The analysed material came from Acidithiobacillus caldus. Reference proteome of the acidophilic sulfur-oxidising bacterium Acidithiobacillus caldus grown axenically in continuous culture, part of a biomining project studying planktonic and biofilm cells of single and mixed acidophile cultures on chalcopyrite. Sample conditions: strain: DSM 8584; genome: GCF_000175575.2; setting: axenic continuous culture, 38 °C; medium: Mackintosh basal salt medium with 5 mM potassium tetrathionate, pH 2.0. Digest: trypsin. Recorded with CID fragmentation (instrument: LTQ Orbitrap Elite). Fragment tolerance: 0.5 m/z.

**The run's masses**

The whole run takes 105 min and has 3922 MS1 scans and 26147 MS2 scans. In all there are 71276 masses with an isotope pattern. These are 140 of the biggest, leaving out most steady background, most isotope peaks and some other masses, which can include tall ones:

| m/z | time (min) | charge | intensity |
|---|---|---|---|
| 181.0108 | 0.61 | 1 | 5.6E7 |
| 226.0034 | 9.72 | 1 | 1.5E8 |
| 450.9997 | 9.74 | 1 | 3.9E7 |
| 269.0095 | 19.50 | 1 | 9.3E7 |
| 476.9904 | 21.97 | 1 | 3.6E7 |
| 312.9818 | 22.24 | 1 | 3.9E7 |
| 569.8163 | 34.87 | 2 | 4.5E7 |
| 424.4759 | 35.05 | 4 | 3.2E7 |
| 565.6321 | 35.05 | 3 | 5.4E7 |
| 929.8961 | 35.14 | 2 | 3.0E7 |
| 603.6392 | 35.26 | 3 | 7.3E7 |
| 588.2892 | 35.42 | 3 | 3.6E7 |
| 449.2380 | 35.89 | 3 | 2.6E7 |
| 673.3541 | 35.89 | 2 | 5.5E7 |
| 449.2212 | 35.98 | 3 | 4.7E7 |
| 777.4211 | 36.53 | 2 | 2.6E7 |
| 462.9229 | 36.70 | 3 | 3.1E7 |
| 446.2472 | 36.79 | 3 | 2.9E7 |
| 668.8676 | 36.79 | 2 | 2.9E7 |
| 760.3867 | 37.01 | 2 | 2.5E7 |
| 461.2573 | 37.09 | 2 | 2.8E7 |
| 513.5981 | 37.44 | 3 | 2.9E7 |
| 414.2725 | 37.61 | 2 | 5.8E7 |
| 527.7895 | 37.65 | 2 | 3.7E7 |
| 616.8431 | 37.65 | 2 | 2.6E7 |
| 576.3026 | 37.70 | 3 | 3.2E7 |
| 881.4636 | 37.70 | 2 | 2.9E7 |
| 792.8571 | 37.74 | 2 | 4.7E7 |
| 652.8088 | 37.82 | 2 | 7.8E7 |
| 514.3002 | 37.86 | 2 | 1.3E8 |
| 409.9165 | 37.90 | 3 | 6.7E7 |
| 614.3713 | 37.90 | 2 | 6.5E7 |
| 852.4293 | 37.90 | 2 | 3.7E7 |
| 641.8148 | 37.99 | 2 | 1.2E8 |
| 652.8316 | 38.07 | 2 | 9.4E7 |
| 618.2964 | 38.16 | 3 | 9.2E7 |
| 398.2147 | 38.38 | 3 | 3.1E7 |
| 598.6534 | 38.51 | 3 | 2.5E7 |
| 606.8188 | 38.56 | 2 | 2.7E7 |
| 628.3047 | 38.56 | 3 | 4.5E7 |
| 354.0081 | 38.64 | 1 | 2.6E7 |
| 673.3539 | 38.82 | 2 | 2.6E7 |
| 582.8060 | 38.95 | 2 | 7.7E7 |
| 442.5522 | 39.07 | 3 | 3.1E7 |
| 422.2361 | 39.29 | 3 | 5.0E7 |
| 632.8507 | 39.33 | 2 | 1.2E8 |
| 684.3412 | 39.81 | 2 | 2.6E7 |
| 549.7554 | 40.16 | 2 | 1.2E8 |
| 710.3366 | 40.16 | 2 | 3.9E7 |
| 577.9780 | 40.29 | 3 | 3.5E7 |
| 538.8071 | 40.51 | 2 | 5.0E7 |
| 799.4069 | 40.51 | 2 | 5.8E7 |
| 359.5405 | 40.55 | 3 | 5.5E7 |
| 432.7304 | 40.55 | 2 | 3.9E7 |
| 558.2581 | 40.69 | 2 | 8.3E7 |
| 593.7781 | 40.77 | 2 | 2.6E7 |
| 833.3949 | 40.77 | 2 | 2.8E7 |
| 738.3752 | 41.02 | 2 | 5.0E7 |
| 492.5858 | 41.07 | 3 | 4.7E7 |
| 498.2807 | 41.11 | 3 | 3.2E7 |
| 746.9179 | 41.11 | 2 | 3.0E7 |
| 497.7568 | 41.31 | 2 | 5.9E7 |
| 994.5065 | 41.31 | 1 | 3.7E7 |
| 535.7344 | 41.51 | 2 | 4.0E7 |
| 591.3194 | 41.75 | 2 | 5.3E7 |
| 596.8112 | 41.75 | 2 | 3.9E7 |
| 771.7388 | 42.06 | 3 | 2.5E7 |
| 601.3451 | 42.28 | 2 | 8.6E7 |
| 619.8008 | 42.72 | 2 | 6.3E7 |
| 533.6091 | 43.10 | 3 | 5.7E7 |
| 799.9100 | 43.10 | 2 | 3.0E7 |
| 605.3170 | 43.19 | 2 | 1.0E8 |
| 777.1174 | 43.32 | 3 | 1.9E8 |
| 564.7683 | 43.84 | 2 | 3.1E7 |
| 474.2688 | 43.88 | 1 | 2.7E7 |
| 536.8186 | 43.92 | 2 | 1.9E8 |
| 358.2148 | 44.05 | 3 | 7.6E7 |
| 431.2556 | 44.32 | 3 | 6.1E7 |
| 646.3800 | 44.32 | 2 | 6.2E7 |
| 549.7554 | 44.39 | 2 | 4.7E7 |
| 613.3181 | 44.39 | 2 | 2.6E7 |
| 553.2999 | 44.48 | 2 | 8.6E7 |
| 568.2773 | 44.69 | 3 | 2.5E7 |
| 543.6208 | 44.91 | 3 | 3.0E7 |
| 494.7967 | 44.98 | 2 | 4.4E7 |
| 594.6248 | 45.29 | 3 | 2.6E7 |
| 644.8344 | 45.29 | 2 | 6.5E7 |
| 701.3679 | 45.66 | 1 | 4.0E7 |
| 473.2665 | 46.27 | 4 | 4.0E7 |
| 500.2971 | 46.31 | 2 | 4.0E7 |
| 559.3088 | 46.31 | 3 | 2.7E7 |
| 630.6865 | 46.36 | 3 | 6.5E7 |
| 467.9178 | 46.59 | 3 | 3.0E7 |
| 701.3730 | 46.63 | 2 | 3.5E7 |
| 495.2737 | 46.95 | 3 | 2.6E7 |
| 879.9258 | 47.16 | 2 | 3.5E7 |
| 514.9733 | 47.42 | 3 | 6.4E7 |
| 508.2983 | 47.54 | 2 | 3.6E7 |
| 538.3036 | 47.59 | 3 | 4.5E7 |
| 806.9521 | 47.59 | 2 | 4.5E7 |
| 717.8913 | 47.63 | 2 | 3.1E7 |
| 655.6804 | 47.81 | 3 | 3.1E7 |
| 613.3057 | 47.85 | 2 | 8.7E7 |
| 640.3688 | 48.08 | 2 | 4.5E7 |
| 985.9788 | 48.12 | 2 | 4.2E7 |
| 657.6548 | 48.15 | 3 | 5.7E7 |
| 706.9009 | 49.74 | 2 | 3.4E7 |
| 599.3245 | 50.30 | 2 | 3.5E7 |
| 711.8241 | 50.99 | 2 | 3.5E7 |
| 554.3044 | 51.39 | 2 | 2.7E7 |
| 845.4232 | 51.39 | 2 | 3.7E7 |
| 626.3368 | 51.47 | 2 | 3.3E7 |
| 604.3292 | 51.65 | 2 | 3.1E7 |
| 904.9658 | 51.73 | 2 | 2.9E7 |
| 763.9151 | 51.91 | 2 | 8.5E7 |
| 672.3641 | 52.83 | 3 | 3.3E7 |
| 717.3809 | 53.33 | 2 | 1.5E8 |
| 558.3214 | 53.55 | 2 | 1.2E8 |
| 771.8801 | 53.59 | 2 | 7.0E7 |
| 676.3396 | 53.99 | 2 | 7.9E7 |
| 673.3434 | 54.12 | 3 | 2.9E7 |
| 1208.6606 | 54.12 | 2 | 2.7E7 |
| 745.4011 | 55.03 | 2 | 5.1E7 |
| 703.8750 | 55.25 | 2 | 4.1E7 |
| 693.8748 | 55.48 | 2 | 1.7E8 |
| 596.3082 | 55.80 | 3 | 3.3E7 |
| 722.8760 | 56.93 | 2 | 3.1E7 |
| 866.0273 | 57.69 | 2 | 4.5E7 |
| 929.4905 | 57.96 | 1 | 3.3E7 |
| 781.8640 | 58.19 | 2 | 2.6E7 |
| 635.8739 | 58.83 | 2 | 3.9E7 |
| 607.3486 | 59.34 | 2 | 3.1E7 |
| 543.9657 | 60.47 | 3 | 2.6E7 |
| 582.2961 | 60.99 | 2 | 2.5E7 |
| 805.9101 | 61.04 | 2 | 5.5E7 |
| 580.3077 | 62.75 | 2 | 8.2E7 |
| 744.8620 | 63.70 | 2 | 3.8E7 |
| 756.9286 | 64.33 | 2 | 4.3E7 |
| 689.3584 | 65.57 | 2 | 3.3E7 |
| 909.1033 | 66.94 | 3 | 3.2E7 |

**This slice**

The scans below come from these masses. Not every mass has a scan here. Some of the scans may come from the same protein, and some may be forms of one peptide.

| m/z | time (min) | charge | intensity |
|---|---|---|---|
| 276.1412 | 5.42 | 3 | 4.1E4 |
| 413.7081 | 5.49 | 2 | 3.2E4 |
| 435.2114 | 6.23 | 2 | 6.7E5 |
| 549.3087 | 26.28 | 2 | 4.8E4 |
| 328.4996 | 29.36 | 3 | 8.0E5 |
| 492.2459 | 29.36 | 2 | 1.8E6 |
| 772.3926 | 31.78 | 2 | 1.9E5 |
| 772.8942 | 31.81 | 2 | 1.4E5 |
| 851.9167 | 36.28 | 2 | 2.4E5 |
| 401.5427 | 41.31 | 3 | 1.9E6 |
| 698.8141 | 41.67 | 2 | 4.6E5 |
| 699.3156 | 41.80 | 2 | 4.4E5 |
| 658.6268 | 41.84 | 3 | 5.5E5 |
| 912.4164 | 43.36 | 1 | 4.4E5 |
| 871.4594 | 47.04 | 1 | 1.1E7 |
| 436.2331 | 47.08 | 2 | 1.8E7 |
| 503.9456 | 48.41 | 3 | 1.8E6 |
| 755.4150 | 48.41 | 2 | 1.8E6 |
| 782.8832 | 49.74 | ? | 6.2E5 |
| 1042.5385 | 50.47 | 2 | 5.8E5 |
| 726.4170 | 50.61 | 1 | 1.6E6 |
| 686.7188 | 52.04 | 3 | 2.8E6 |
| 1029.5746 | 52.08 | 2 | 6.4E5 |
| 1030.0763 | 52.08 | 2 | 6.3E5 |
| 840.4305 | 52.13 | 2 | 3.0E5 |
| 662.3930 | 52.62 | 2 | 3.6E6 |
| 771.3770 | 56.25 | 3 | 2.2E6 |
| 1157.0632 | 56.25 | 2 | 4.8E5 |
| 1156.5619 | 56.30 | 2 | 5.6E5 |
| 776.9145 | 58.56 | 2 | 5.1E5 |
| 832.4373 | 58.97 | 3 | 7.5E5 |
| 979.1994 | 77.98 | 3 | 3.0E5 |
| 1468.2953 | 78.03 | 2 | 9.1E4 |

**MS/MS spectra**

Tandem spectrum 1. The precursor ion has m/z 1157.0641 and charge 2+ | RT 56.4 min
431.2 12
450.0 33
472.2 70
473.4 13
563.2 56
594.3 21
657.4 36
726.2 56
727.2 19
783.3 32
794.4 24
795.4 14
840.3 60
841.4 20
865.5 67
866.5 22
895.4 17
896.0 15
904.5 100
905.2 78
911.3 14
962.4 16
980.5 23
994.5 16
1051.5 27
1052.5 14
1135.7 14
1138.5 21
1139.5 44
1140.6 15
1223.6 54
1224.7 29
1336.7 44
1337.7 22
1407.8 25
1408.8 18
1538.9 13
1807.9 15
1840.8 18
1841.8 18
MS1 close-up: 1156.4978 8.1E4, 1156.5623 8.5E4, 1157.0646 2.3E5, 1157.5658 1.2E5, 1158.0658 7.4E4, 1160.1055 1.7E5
Proposed peptide: AGNFDPTAMALATADAHGQPSLR with an M+1 precursor
Probability: 99%
From: Pyridoxine/pyridoxamine 5'-phosphate oxidase (pdxH, A0A1E7YME6)
What each peak is:
ion	m/z
y18²⁺	904.5
b9	905.2
y4	472.2
y8	865.5
y12	1223.6
y13	1336.7
y6	657.4
y12 isotope	1224.7
y10	1051.5
y14	1407.8
y7	794.4
y9	980.5
y8 isotope	866.5
y13 isotope	1337.7
y14 isotope	1408.8
b19	1840.8
b19 isotope	1841.8
y18-H2O²⁺	895.4
y9-H2O or y19²⁺	962.4
y18	1807.9
y10 isotope	1052.5
y7 isotope	795.4
y15	1538.9
y4 isotope	473.4

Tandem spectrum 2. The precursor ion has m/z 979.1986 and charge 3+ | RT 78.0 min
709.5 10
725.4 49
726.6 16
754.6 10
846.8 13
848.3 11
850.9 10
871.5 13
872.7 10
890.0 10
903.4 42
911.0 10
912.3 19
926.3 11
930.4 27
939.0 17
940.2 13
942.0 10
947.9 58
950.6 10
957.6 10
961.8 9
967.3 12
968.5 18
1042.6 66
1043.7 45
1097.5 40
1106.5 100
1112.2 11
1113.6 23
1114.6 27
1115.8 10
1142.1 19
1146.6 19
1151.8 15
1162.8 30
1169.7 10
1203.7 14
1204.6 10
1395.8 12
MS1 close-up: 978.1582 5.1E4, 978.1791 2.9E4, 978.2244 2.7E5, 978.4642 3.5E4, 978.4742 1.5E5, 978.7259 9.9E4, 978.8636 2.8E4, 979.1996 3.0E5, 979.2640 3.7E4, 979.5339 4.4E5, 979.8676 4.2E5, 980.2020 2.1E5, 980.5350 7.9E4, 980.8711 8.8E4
Proposed peptide: AILDQLAPNGPVYQAGTLAGNPLAMAAGLK
Probability: 60%
Close rivals: none of these - 40%
From: Glutamate-1-semialdehyde 2,1-aminomutase (hemL, A0A1E7YK46), if the peptide is right
What each peak is:
ion	m/z
y23²⁺	1106.5
y11	1042.6
b19²⁺	947.9
b7	725.4
y11 isotope	1043.7
y12	1113.6
b18²⁺	912.3
y10-NH3	968.5
b7 isotope	726.6
y9	871.5
b20-H2O²⁺	967.3

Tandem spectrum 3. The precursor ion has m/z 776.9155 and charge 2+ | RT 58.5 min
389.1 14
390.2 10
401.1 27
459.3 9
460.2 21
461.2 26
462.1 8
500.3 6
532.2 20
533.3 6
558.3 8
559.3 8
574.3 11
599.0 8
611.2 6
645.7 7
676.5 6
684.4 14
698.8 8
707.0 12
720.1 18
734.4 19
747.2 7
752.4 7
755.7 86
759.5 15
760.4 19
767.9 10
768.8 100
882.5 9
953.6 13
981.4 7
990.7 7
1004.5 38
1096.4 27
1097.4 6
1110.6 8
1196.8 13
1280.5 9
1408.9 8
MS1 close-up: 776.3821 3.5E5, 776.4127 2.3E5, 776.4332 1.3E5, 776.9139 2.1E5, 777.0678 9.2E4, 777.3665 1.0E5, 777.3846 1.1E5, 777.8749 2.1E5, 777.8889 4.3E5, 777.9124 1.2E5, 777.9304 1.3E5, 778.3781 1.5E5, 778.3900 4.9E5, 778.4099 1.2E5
Proposed peptide: none found

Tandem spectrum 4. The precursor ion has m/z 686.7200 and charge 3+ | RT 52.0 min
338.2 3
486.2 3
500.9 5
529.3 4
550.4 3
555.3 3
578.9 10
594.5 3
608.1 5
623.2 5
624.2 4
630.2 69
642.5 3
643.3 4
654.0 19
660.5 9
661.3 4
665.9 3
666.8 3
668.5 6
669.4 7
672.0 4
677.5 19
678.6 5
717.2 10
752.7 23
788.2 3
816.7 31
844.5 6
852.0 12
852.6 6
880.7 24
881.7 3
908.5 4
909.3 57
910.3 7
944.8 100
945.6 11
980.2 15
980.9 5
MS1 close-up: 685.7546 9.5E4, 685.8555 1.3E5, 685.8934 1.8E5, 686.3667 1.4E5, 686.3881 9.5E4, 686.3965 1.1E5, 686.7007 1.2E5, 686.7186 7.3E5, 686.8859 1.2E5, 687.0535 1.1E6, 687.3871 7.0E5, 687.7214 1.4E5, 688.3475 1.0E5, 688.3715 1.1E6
Proposed peptide: VAAGGAQALYGVRPDITTLGK
Probability: 99%
From: Glutamate-1-semialdehyde 2,1-aminomutase (hemL, A0A1E7YK46)
What each peak is:
ion	m/z
y19²⁺	944.8
y19³⁺	630.2
y18²⁺	909.3
y15²⁺	816.7
y17²⁺	880.7
y14²⁺	752.7
y20³⁺	654.0
y20²⁺	980.2
y16²⁺	852.0
y11²⁺	578.9
y13²⁺	717.2
y12²⁺	660.5
y8	844.5
y9²⁺	500.9
b7	555.3
b5-H2O	338.2
y10²⁺	550.4

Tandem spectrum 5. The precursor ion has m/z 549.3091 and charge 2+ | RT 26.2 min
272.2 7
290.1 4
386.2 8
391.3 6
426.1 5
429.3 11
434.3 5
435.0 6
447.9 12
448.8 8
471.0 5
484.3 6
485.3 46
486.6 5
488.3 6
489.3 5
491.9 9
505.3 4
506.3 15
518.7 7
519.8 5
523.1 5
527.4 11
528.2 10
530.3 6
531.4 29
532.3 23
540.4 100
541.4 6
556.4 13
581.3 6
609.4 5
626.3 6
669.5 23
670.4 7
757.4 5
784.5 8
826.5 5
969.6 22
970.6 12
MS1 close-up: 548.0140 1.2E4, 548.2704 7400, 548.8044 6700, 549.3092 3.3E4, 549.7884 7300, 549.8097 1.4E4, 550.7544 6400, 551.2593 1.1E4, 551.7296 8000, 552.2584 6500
Proposed peptide: KGQDLAVNPR
Probability: 99%
From: Pyridoxine/pyridoxamine 5'-phosphate oxidase (pdxH, A0A1E7YME6)
What each peak is:
ion	m/z
parent-H2O²⁺	540.4
y4	485.3
y6	669.5
y9	969.6
y5	556.4
y9 isotope	970.6
y8-H2O²⁺	447.9
b4	429.3
y3	386.2
y7	784.5
y2	272.2
y6 isotope	670.4
b8	826.5

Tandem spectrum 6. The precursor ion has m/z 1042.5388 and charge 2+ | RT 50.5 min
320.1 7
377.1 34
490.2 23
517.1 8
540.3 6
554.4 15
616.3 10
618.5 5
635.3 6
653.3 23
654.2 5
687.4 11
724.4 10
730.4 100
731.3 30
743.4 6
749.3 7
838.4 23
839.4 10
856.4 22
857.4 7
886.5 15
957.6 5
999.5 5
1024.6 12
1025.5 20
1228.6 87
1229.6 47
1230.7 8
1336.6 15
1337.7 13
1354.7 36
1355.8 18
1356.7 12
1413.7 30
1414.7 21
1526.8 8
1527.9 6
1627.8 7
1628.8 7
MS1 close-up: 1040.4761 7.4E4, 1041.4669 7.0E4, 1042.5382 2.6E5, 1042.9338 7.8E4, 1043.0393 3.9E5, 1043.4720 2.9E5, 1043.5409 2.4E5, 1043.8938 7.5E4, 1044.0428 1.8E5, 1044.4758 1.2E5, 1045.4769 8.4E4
Proposed peptide: AGSGALTLGQPSSAGVPEELSR
Probability: 90%
From: Glutamate-1-semialdehyde 2,1-aminomutase (hemL, A0A1E7YK46)
What each peak is:
ion	m/z
y6	730.4
y12	1228.6
y12 isotope	1229.6
b16	1354.7
y14	1413.7
y6 isotope	731.3
b8-H2O	653.3
b10-H2O	838.4
b10	856.4
y14 isotope	1414.7
b16 isotope	1355.8
y8	886.5
b16-H2O	1336.6
y13	1356.7
y5-NH3	616.3
y15	1526.8
y16	1627.8
y16 isotope	1628.8
b10 isotope	857.4
b7-H2O	540.3
y15 isotope	1527.9
b8-H2O isotope	654.2
y9	957.6

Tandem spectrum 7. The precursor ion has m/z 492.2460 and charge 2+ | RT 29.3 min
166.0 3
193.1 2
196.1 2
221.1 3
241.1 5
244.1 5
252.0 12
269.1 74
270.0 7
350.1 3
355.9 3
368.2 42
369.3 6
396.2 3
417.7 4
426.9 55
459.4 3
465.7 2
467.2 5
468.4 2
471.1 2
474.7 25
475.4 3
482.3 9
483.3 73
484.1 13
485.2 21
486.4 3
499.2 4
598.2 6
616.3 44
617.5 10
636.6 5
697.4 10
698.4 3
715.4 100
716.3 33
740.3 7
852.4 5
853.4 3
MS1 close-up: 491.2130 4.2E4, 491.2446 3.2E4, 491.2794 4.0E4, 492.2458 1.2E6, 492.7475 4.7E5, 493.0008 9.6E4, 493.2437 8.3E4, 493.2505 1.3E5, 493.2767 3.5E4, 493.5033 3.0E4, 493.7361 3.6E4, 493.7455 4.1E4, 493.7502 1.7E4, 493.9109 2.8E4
Proposed peptide: MHVMPGSPK
Probability: 99%
From: Peroxiredoxin (BAE27_05650, A0A1E7YVH3)
What each peak is:
ion	m/z
y7	715.4
b2	269.1
parent-H2O²⁺	483.3
y8²⁺	426.9
y6	616.3
b3	368.2
y7 isotope	716.3
y5	485.2
b2-NH3	252.0
y7-H2O	697.4
y6 isotope	617.5
b7	740.3
y6-H2O	598.2
b3 isotope	369.3
y2	244.1
y8	852.4
a2	241.1
y5-H2O	467.2
b4	499.2
b3-H2O	350.1
y8 isotope	853.4
y5 isotope	486.4

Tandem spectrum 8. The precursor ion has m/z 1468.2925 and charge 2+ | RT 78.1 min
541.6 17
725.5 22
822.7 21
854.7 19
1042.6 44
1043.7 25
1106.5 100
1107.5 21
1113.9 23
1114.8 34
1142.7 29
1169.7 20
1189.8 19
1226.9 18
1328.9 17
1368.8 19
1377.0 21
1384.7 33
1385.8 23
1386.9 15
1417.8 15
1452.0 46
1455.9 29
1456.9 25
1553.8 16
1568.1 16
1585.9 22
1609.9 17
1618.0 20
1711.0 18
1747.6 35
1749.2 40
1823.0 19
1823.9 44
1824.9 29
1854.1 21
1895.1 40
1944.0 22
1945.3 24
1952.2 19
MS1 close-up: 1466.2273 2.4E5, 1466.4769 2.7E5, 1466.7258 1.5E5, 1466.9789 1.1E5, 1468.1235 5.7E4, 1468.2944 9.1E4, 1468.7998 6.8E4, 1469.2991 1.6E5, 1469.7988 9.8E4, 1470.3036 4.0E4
Proposed peptide: AILDQLAPNGPVYQAGTLAGNPLAMAAGLK
Probability: 90%
From: Glutamate-1-semialdehyde 2,1-aminomutase (hemL, A0A1E7YK46)
What each peak is:
ion	m/z
y23²⁺	1106.5
y11	1042.6
y15	1384.7
y16	1455.9
y11 isotope	1043.7
y16 isotope	1456.9
y15 isotope	1385.8
y12	1113.9
b7	725.5
b8	822.7
b12	1189.8
b18	1823.0
y9-NH3	854.7
y13	1226.9
b5	541.6

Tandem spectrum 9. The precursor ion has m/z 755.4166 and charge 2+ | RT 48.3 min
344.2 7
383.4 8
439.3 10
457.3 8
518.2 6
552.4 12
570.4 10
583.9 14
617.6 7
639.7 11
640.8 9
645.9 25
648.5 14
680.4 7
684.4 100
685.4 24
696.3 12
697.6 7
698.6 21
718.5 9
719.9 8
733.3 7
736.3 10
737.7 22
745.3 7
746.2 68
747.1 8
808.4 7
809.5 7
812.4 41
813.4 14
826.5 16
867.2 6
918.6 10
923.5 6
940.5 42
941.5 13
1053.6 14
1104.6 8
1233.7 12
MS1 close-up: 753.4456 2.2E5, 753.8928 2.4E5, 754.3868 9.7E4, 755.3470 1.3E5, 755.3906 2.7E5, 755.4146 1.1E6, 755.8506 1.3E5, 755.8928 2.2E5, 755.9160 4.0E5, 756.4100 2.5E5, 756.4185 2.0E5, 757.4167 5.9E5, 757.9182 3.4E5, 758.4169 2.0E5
Proposed peptide: TLELLQQPGFHAR
Probability: 99%
From: Glutamate-1-semialdehyde 2,1-aminomutase (hemL, A0A1E7YK46)
What each peak is:
ion	m/z
y6	684.4
parent-H2O²⁺	746.2
y8	940.5
y7	812.4
y6 isotope	685.4
b6	698.6
b7	826.5
y10²⁺	583.9
y9	1053.6
y7 isotope	813.4
y11²⁺	648.5
y8 isotope	941.5
b5-H2O	552.4
b4-H2O	439.3
b5	570.4
y3	383.4
b4	457.3
b6-H2O	680.4
b7-NH3	809.5
b3	344.2
b7-H2O	808.4

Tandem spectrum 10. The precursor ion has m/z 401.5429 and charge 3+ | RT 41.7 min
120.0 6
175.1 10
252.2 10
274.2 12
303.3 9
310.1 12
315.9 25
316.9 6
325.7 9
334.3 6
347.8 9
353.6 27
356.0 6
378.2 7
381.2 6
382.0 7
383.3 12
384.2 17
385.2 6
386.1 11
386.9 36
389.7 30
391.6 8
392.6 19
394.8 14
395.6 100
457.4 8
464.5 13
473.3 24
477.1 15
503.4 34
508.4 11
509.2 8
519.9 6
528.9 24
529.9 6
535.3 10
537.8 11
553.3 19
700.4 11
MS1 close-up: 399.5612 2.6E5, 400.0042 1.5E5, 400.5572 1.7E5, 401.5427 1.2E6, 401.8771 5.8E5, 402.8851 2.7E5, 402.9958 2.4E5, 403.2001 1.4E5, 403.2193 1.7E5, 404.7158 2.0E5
Proposed peptide: GAQSRAQDIEK
Probability: 60%
Close rivals: none of these - 40%
From: Uncharacterized protein (BAE27_03455, A0A1E7YQ02), if the peptide is right
What each peak is:
ion	m/z
parent-H2O³⁺	395.6
b10²⁺ or y9-H2O²⁺	528.9
b6-H2O	553.3
b9²⁺	464.5
y9²⁺	537.8
b10-H2O²⁺	519.9

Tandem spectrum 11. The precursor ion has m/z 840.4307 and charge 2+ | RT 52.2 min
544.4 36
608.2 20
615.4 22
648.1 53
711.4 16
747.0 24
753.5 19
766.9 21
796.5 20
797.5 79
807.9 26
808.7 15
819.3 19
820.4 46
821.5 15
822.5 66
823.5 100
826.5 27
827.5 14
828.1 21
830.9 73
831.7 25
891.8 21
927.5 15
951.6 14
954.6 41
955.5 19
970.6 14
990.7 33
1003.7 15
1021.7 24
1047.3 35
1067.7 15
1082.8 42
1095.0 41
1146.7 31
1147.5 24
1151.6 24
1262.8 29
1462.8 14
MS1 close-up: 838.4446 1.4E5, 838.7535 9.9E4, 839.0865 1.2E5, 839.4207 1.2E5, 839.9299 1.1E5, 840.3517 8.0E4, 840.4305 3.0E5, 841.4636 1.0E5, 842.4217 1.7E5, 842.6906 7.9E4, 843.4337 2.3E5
Proposed peptide: SVYDFIKDAHEAGVK with an M+1 precursor
Probability: 99%
From: Peroxiredoxin (BAE27_05650, A0A1E7YVH3)
What each peak is:
ion	m/z
parent-H2O²⁺	830.9
y9	954.6
y8	826.5
y13²⁺	747.0
b14²⁺	766.9
y11²⁺	608.2
y14²⁺	796.5
y9 isotope	955.5
y7	711.4
y10	1067.7
y8 isotope	827.5

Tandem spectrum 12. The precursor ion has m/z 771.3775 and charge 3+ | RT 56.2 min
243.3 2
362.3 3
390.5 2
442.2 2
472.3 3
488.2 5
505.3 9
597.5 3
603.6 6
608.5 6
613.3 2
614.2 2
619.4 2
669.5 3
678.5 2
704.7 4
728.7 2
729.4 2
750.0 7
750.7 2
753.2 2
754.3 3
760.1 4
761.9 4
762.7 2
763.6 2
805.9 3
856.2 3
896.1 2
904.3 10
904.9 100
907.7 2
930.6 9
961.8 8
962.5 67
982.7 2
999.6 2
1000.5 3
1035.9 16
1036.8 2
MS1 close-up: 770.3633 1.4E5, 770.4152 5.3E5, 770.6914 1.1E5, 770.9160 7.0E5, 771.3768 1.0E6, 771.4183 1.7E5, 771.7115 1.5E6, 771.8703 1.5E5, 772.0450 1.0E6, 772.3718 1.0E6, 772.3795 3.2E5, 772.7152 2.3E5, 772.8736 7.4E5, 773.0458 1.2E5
Proposed peptide: AGNFDPTAMALATADAHGQPSLR
Probability: 90%
From: Pyridoxine/pyridoxamine 5'-phosphate oxidase (pdxH, A0A1E7YME6)
What each peak is:
ion	m/z
y18²⁺	904.9
y20²⁺	1035.9
b5	505.3
b5-NH3	488.2
y14²⁺	704.7
b16²⁺	760.1
y17²⁺	856.2
y4	472.3
a4	362.3

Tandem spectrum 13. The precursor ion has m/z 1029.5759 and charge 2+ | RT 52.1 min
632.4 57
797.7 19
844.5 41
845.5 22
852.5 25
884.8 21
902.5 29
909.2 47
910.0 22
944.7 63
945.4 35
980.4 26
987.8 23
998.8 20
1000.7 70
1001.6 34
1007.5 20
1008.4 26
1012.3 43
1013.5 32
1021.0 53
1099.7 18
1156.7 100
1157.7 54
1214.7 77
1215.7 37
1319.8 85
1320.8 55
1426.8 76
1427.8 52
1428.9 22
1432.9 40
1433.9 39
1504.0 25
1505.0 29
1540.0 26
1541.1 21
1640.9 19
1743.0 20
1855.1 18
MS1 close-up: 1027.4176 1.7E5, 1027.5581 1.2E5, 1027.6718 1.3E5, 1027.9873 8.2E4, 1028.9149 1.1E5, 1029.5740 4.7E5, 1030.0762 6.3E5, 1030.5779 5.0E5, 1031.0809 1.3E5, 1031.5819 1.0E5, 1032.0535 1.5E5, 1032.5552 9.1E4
The same neutral mass as scan 4, at another charge and at about the same time. Shared peaks include that scan's y8, y18²⁺, y19²⁺ and y20²⁺.
Proposed peptide: VAAGGAQALYGVRPDITTLGK
Probability: 99%
From: Glutamate-1-semialdehyde 2,1-aminomutase (hemL, A0A1E7YK46)
What each peak is:
ion	m/z
y11	1156.7
y12	1319.8
b13	1214.7
b15	1426.8
y9	1000.7
y19²⁺	944.7
y6	632.4
y12 isotope	1320.8
y11 isotope	1157.7
parent-H2O²⁺	1021.0
b15 isotope	1427.8
y18²⁺	909.2
y8	844.5
y13	1432.9
y13 isotope	1433.9
b13 isotope	1215.7
y9 isotope	1001.6
y14 isotope	1505.0
b10	902.5
b16	1540.0
y20²⁺	980.4
y14	1504.0
y8 isotope	845.5
b16 isotope	1541.1
y17-NH3	1743.0
b17	1640.9
b19	1855.1
y10	1099.7

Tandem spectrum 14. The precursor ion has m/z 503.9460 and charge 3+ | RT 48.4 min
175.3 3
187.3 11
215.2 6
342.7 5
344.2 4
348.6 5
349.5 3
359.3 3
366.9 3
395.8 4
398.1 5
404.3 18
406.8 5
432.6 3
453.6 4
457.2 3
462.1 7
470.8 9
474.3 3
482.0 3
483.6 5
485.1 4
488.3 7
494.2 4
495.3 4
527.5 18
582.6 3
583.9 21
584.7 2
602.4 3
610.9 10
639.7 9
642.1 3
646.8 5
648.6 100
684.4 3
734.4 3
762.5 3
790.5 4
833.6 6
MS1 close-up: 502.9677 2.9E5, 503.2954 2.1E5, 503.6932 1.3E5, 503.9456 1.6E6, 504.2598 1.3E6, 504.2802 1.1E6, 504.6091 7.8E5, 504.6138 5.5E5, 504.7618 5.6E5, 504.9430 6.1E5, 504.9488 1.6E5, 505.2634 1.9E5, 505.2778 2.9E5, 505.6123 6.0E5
The same neutral mass as scan 9, in a different charge state and at about the same time. Shared peaks include scan 9's b3, b4, y6, y10²⁺ and y11²⁺.
Proposed peptide: TLELLQQPGFHAR
Probability: 99%
From: Glutamate-1-semialdehyde 2,1-aminomutase (hemL, A0A1E7YK46)
What each peak is:
ion	m/z
y11²⁺	648.6
y10²⁺	583.9
y9²⁺	527.5
a2	187.3
y11-H2O²⁺ or y11-NH3²⁺	639.7
y8²⁺	470.8
b2	215.2
y6²⁺	342.7
y7²⁺	406.8
b3	344.2
b4	457.2
y1	175.3
y6	684.4

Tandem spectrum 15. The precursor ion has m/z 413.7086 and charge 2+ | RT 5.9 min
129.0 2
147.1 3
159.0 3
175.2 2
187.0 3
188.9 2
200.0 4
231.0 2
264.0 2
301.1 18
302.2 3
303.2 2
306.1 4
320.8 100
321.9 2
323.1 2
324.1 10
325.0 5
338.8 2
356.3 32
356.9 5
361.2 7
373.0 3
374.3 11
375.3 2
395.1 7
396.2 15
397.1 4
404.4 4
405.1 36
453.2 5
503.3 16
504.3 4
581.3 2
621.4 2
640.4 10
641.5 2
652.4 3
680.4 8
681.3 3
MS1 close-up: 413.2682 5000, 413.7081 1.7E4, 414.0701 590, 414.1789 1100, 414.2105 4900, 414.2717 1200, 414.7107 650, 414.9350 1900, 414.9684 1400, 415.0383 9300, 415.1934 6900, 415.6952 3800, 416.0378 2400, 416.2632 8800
Proposed peptide: DAHEAGVK
Probability: 99%
From: Peroxiredoxin (BAE27_05650, A0A1E7YVH3)
What each peak is:
ion	m/z
y6²⁺	320.8
parent-H2O²⁺	405.1
y7²⁺	356.3
y5	503.3
y4	374.3
b3	324.1
y6	640.4
b7	680.4
b4	453.2
y5 isotope	504.3
b3-H2O	306.1
b7 isotope	681.3
y1	147.1
b2	187.0
a7	652.4
a2	159.0
y6 isotope	641.5
b6	581.3
y4 isotope	375.3

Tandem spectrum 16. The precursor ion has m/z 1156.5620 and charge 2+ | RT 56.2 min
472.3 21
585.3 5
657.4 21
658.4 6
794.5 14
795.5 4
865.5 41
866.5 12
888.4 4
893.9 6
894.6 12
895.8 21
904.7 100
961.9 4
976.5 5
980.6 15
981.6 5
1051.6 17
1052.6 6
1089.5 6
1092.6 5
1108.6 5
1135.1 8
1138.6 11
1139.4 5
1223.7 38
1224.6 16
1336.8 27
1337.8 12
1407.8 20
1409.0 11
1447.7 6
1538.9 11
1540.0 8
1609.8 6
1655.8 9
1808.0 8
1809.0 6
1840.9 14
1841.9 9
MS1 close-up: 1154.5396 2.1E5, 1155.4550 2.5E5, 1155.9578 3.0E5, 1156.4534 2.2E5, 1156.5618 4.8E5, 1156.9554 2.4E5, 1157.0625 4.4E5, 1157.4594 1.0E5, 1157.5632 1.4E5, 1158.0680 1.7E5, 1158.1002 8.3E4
Proposed peptide: AGNFDPTAMALATADAHGQPSLR
Probability: 99%
From: Pyridoxine/pyridoxamine 5'-phosphate oxidase (pdxH, A0A1E7YME6)
What each peak is:
ion	m/z
y18²⁺	904.7
y8	865.5
y12	1223.7
y13	1336.8
y6	657.4
y4	472.3
y18-H2O²⁺	895.8
y14	1407.8
y10	1051.6
y12 isotope	1224.6
y9	980.6
y7	794.5
b19	1840.9
y8 isotope	866.5
y13 isotope	1337.8
y15	1538.9
y14 isotope	1409.0
b19 isotope	1841.9
b17	1655.8
y15 isotope	1540.0
y18	1808.0
y18 isotope	1809.0
b11	1089.5
y6 isotope	658.4
y10 isotope	1052.6
y16	1609.8
b15	1447.7
y9 isotope	981.6
b10	976.5
y21²⁺	1092.6
b6-NH3	585.3
b9-NH3	888.4
y7 isotope	795.5

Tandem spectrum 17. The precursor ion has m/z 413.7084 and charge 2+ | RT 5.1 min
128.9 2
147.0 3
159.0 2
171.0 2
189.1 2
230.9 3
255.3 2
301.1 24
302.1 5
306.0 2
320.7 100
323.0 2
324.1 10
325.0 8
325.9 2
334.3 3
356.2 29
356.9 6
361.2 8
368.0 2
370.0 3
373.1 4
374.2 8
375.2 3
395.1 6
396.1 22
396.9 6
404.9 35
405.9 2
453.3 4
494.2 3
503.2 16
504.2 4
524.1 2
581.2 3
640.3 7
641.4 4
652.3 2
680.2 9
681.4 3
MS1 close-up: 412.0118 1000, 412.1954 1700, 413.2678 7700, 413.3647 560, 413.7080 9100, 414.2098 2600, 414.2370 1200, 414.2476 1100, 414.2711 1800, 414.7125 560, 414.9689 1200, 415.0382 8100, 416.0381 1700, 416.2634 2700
Same precursor as scan 15. Recurring here: that scan's b3, b6, b7, y1, y4, y5, y6 and y6²⁺.
Proposed peptide: DAHEAGVK
Probability: 99%
From: Peroxiredoxin (BAE27_05650, A0A1E7YVH3)
What each peak is:
ion	m/z
y6²⁺	320.7
parent-H2O²⁺	404.9
y7²⁺ or y4-H2O	356.2
y5	503.2
b3	324.1
b7	680.2
y4	374.2
y6	640.3
y5 isotope	504.2
y6 isotope	641.4
y1	147.0
b6	581.2
b5	524.1
b3-H2O	306.0
a2	159.0

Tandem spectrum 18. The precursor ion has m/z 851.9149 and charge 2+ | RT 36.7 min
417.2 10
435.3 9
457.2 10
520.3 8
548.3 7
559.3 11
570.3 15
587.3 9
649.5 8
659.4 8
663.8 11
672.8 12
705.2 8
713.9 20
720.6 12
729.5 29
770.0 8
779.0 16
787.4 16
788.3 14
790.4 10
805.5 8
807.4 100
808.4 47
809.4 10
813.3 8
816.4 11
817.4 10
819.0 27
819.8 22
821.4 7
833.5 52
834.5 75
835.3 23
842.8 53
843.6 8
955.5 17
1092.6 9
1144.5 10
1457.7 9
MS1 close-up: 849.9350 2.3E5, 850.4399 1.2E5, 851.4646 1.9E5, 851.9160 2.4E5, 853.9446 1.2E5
Proposed peptide: FEGNYHGHSDSLLVK
Probability: 95%
From: Glutamate-1-semialdehyde 2,1-aminomutase (hemL, A0A1E7YK46)
What each peak is:
ion	m/z
parent-H2O²⁺	842.8
b13²⁺	729.5
y13²⁺	713.9
y9	955.5
b7-H2O	787.4
b12²⁺	672.8
y5	559.3
b10	1144.5
y10	1092.6
b13	1457.7
b7	805.5

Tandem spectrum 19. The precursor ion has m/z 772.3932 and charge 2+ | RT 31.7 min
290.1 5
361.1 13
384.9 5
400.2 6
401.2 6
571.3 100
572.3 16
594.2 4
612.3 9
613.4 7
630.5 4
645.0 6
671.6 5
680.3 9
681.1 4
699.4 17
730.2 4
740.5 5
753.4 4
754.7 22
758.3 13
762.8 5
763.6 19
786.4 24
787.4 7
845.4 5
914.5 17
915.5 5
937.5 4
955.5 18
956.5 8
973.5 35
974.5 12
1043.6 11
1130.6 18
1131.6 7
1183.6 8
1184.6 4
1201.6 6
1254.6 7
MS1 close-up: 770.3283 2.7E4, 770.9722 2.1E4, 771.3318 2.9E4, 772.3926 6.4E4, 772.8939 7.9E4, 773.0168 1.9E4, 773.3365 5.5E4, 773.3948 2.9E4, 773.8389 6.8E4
Proposed peptide: LAASASEQSQPIADR
Probability: 99%
From: Pyridoxine/pyridoxamine 5'-phosphate oxidase (pdxH, A0A1E7YME6)
What each peak is:
ion	m/z
y5	571.3
b10	973.5
y7	786.4
parent-H2O²⁺	763.6
b10-H2O	955.5
y10	1130.6
y8	914.5
y6	699.4
y5 isotope	572.3
b8	758.3
y3	361.1
b10 isotope	974.5
y9	1043.6
y13²⁺	680.3
b7-H2O	612.3
b13	1254.6
y10 isotope	1131.6
y7 isotope	787.4
y11	1201.6
y12²⁺	645.0
y2	290.1
y8 isotope	915.5
b8-H2O	740.5
b9	845.4
b7	630.5

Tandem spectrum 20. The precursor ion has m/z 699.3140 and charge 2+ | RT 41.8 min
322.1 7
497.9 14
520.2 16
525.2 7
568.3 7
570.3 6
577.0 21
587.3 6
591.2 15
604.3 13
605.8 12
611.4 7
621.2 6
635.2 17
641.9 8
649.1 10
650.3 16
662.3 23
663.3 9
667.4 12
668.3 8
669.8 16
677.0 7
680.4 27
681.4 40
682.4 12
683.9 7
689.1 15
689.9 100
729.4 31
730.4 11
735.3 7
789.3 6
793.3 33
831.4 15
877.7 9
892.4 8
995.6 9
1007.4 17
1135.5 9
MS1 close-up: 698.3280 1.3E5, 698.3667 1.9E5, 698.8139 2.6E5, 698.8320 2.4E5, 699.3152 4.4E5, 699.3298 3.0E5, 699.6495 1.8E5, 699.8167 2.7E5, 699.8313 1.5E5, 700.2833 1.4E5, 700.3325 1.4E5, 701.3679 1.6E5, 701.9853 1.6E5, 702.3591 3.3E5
Proposed peptide: NFQDVMAADTER with an M+1 precursor
Probability: 99%
From: Glutamate-1-semialdehyde 2,1-aminomutase (hemL, A0A1E7YK46)
What each peak is:
ion	m/z
parent-H2O²⁺	689.9
y7	793.3
y6	662.3
y9	1007.4
y4	520.2
y5	591.2
b5	604.3
y10	1135.5
y6 isotope	663.3
y8	892.4
y11²⁺	641.9
y10²⁺	568.3
b6	735.3
b5-NH3	587.3
b7-NH3	789.3

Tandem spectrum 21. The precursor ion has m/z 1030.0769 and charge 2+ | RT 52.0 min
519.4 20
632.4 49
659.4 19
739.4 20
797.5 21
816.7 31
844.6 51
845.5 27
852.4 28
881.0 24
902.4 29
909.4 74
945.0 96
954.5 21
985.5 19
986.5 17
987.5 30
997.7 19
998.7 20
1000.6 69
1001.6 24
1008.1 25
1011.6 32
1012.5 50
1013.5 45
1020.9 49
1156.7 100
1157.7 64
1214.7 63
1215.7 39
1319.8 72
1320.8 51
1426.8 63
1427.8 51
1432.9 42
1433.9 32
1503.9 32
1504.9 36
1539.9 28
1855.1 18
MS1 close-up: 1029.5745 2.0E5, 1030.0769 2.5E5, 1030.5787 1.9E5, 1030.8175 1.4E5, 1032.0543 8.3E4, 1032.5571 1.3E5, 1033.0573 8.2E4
Proposed peptide: VAAGGAQALYGVRPDITTLGK with an M+1 precursor
Probability: 99%
From: Glutamate-1-semialdehyde 2,1-aminomutase (hemL, A0A1E7YK46)
What each peak is:
ion	m/z
y11	1156.7
y19²⁺	945.0
y18²⁺	909.4
y12	1319.8
y9	1000.6
y11 isotope	1157.7
b15	1426.8
b13	1214.7
b15 isotope	1427.8
y8	844.6
y12 isotope	1320.8
y6	632.4
parent-H2O²⁺	1020.9
y13	1432.9
b13 isotope	1215.7
y14 isotope	1504.9
y13 isotope	1433.9
y14	1503.9
y15²⁺	816.7
b10	902.4
y16²⁺	852.4
b16	1539.9
y8 isotope	845.5
y17²⁺	881.0
y9 isotope	1001.6
y5	519.4
b9	739.4
b19	1855.1

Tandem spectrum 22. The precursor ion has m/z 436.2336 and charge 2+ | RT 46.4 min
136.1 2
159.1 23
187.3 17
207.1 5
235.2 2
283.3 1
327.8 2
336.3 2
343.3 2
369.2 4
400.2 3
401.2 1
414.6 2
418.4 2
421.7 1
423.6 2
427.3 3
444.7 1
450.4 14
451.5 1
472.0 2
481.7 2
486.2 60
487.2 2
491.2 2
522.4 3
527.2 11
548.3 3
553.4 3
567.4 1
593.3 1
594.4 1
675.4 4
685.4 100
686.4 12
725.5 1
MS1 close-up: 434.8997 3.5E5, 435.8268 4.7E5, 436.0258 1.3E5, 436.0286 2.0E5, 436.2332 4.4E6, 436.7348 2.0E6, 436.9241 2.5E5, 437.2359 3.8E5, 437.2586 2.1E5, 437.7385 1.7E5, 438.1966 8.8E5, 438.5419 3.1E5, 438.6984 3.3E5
Proposed peptide: SVYDFIK
Probability: 80%
Close rivals: none of these - 20%
From: Peroxiredoxin (BAE27_05650, A0A1E7YVH3), if the peptide is right
What each peak is:
ion	m/z
y5	685.4
a2	159.1
b2	187.3
y5 isotope	686.4
y4	522.4
parent-H2O²⁺	427.3
y5²⁺	343.3

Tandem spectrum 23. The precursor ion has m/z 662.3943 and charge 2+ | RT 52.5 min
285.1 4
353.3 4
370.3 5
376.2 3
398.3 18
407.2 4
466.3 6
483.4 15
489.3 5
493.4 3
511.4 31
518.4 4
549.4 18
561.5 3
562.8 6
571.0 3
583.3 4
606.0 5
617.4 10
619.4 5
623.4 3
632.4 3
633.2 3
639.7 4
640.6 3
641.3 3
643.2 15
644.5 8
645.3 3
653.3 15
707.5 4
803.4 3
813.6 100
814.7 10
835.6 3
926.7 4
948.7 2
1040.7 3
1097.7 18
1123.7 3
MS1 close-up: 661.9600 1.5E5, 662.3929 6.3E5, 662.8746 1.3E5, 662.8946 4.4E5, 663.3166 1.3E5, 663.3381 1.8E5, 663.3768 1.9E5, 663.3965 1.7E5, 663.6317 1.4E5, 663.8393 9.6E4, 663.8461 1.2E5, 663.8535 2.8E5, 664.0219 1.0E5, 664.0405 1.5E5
Proposed peptide: IIGGGLPVGALGGSR
Probability: 99%
From: Glutamate-1-semialdehyde 2,1-aminomutase (hemL, A0A1E7YK46)
What each peak is:
ion	m/z
y9	813.6
b6	511.4
y13	1097.7
b5	398.3
y13²⁺	549.4
a6	483.4
parent-H2O²⁺	653.3
y9 isotope	814.7
y7	617.4
a5	370.3
y5	489.3
y14²⁺	606.0
b8	707.5
y9²⁺	407.2
y10	926.7
b6-H2O	493.4
y4	376.2
b10	835.6
y12	1040.7
b11	948.7

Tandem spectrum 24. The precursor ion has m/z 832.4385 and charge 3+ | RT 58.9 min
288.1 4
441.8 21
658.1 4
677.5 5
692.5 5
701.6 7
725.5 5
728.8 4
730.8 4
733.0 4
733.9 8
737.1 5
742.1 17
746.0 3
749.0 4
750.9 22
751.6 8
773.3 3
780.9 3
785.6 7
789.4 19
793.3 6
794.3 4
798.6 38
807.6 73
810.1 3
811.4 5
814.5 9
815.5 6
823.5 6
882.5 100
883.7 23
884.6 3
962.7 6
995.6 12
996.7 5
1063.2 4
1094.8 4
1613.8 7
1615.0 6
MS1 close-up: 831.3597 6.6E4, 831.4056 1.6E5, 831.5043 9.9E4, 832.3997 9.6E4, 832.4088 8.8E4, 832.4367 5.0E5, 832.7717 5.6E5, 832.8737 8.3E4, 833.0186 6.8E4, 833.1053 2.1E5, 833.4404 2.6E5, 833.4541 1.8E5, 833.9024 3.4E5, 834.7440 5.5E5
Proposed peptide: TVHSAELFSTAQEVIPGGVNSPVR
Probability: 90%
From: Glutamate-1-semialdehyde 2,1-aminomutase (hemL, A0A1E7YK46)
What each peak is:
ion	m/z
y9	882.5
b15²⁺	807.6
b15-H2O²⁺	798.6
y9 isotope	883.7
b14²⁺	750.9
y9²⁺	441.8
b14-H2O²⁺	742.1
y10	995.6
b13²⁺	701.6
b15	1613.8
y8	785.6
b15 isotope	1615.0
b19²⁺	962.7
b13-H2O²⁺	692.5
y10 isotope	996.7
y11	1094.8
b21²⁺	1063.2

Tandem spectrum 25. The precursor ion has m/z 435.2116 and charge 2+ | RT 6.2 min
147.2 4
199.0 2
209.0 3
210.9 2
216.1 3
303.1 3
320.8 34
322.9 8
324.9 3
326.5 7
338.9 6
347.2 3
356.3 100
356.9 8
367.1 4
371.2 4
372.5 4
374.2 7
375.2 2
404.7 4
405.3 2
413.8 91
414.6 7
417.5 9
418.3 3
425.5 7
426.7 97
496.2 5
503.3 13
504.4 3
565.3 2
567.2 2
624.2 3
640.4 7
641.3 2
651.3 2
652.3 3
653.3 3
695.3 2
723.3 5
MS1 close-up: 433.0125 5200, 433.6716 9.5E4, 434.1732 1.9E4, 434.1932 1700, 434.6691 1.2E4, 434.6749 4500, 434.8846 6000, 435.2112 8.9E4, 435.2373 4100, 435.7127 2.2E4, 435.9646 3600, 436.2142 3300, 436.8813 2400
Relative to scan 15, this peptide measures about 43.01 Da heavier. The peaks in common include scan 15's y1, y4, y5, y6, y6²⁺ and y7²⁺. Shifted by that mass: that scan's b3 to 367.1, b4 to 496.2, b6 to 624.2, b7 to 723.3.
Proposed peptide: (carb)-DAHEAGVK
Probability: 85%
Close rivals: none of these - 15%
From: Peroxiredoxin (BAE27_05650, A0A1E7YVH3)
What each peak is:
ion	m/z
y7²⁺	356.3
parent-H2O²⁺	426.7
y6²⁺	320.8
y5	503.3
y6	640.4
y4	374.2
b7	723.3
b4	496.2
y1	147.2
b3	367.1
y3	303.1
b6	624.2
y5 isotope	504.4
y4 isotope	375.2
a7	695.3
b5	567.2
y6 isotope	641.3

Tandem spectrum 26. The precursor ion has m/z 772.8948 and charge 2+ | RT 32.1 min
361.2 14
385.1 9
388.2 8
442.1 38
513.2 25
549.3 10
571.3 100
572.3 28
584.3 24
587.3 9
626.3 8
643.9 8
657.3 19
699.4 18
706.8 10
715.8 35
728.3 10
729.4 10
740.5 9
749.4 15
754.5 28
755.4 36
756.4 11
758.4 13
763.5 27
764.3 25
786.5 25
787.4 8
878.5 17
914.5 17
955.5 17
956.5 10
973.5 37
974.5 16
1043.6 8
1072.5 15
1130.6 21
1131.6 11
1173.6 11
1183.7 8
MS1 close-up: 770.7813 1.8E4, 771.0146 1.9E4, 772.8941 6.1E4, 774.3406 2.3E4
Proposed peptide: LAASASEQSQPIADR with an M+1 precursor
Probability: 99%
From: Pyridoxine/pyridoxamine 5'-phosphate oxidase (pdxH, A0A1E7YME6)
What each peak is:
ion	m/z
y5	571.3
b10	973.5
y14²⁺	715.8
y5 isotope	572.3
parent-H2O²⁺	763.5
y7	786.5
y10	1130.6
y6	699.4
y8	914.5
b10-H2O	955.5
b10 isotope	974.5
y3	361.2
b8	758.4
y10 isotope	1131.6
y9	1043.6
y7 isotope	787.4

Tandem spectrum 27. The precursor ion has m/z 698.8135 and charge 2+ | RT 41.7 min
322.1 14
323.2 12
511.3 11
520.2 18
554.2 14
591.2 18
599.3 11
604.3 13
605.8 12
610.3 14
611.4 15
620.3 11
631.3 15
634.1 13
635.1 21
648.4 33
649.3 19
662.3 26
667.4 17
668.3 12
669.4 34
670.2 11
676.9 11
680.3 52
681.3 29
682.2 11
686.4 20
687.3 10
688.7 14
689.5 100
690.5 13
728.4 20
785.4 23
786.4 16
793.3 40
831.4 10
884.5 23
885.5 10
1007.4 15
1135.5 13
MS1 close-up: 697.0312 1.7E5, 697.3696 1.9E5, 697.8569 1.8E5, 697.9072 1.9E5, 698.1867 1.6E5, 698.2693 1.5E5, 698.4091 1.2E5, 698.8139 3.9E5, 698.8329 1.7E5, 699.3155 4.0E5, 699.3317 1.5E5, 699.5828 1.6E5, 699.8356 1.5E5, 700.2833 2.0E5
Proposed peptide: NFQDVMAADTER
Probability: 99%
From: Glutamate-1-semialdehyde 2,1-aminomutase (hemL, A0A1E7YK46)
What each peak is:
ion	m/z
parent-H2O²⁺	689.5
y7	793.3
y6	662.3
y4	520.2
y5	591.2
y9	1007.4
y10	1135.5
b5	604.3

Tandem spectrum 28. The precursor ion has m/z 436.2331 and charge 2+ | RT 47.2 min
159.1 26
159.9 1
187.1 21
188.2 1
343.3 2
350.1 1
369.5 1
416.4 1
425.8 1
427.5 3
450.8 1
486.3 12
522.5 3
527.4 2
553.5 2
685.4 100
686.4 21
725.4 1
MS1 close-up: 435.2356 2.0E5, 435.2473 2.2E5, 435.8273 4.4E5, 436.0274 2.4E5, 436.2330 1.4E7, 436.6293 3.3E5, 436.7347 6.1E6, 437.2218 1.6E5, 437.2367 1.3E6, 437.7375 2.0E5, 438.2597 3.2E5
Proposed peptide: SVYDFIK
Probability: 98%
From: Peroxiredoxin (BAE27_05650, A0A1E7YVH3)
What each peak is:
ion	m/z
y5	685.4
a2	159.1
y5 isotope	686.4
b2	187.1
y4	522.5
parent-H2O²⁺	427.5
y5²⁺	343.3
b6	725.4

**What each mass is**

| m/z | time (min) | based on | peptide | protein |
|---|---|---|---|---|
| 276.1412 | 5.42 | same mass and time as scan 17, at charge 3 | DAHEAGVK | Peroxiredoxin (A0A1E7YVH3) |
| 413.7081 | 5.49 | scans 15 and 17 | DAHEAGVK | Peroxiredoxin (A0A1E7YVH3) |
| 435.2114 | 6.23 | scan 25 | (carb)-DAHEAGVK | Peroxiredoxin (A0A1E7YVH3) |
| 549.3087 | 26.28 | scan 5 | KGQDLAVNPR | pdxH |
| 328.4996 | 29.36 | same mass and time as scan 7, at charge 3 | MHVMPGSPK | Peroxiredoxin (A0A1E7YVH3) |
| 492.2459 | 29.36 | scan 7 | MHVMPGSPK | Peroxiredoxin (A0A1E7YVH3) |
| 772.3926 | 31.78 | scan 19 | LAASASEQSQPIADR | pdxH |
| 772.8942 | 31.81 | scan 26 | LAASASEQSQPIADR with an M+1 precursor | pdxH |
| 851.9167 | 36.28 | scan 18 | FEGNYHGHSDSLLVK | hemL |
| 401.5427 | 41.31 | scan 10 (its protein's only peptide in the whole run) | GAQSRAQDIEK (uncertain) | Uncharacterized protein (A0A1E7YQ02), if the peptide is right (rests on one peptide) |
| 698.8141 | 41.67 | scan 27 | NFQDVMAADTER | hemL |
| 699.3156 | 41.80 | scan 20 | NFQDVMAADTER with an M+1 precursor | hemL |
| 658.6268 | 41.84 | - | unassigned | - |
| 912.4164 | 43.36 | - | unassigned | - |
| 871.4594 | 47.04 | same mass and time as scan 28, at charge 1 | SVYDFIK | Peroxiredoxin (A0A1E7YVH3) |
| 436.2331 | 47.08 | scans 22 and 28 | SVYDFIK | Peroxiredoxin (A0A1E7YVH3) |
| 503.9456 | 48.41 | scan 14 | TLELLQQPGFHAR | hemL |
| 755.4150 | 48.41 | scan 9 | TLELLQQPGFHAR | hemL |
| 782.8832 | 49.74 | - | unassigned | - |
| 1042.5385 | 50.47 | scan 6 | AGSGALTLGQPSSAGVPEELSR | hemL |
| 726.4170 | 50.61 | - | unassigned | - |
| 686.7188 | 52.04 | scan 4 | VAAGGAQALYGVRPDITTLGK | hemL |
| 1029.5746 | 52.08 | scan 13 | VAAGGAQALYGVRPDITTLGK | hemL |
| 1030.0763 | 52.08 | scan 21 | VAAGGAQALYGVRPDITTLGK with an M+1 precursor | hemL |
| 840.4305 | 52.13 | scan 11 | SVYDFIKDAHEAGVK with an M+1 precursor | Peroxiredoxin (A0A1E7YVH3) |
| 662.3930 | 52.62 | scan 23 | IIGGGLPVGALGGSR | hemL |
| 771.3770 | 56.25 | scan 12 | AGNFDPTAMALATADAHGQPSLR | pdxH |
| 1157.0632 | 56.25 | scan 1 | AGNFDPTAMALATADAHGQPSLR with an M+1 precursor | pdxH |
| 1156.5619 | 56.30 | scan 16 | AGNFDPTAMALATADAHGQPSLR | pdxH |
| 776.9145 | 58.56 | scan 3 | unassigned | - |
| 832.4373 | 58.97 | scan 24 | TVHSAELFSTAQEVIPGGVNSPVR | hemL |
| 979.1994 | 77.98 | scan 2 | AILDQLAPNGPVYQAGTLAGNPLAMAAGLK (uncertain) | hemL, if the peptide is right |
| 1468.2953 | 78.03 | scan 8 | AILDQLAPNGPVYQAGTLAGNPLAMAAGLK | hemL |

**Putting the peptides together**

- Scans 1, 5, 12, 16, 19 and 26: 3 peptides of Pyridoxine/pyridoxamine 5'-phosphate oxidase (pdxH, A0A1E7YME6). These scans cover residues 42-64, 86-95 and 136-150 of its 217 residues.
- Scans 4, 6, 8, 9, 13, 14, 18, 20, 21, 23, 24 and 27: 8 peptides of Glutamate-1-semialdehyde 2,1-aminomutase (hemL, A0A1E7YK46). These scans cover residues 4-27, 141-177, 248-326 and 369-380 of its 428 residues. Scan 2 may belong here too.
- Scans 7, 11, 15, 17, 25 and 28: 4 peptides of Peroxiredoxin (BAE27_05650, A0A1E7YVH3). These scans cover residues 57-80 of its 125 residues. Scan 22 may belong here too.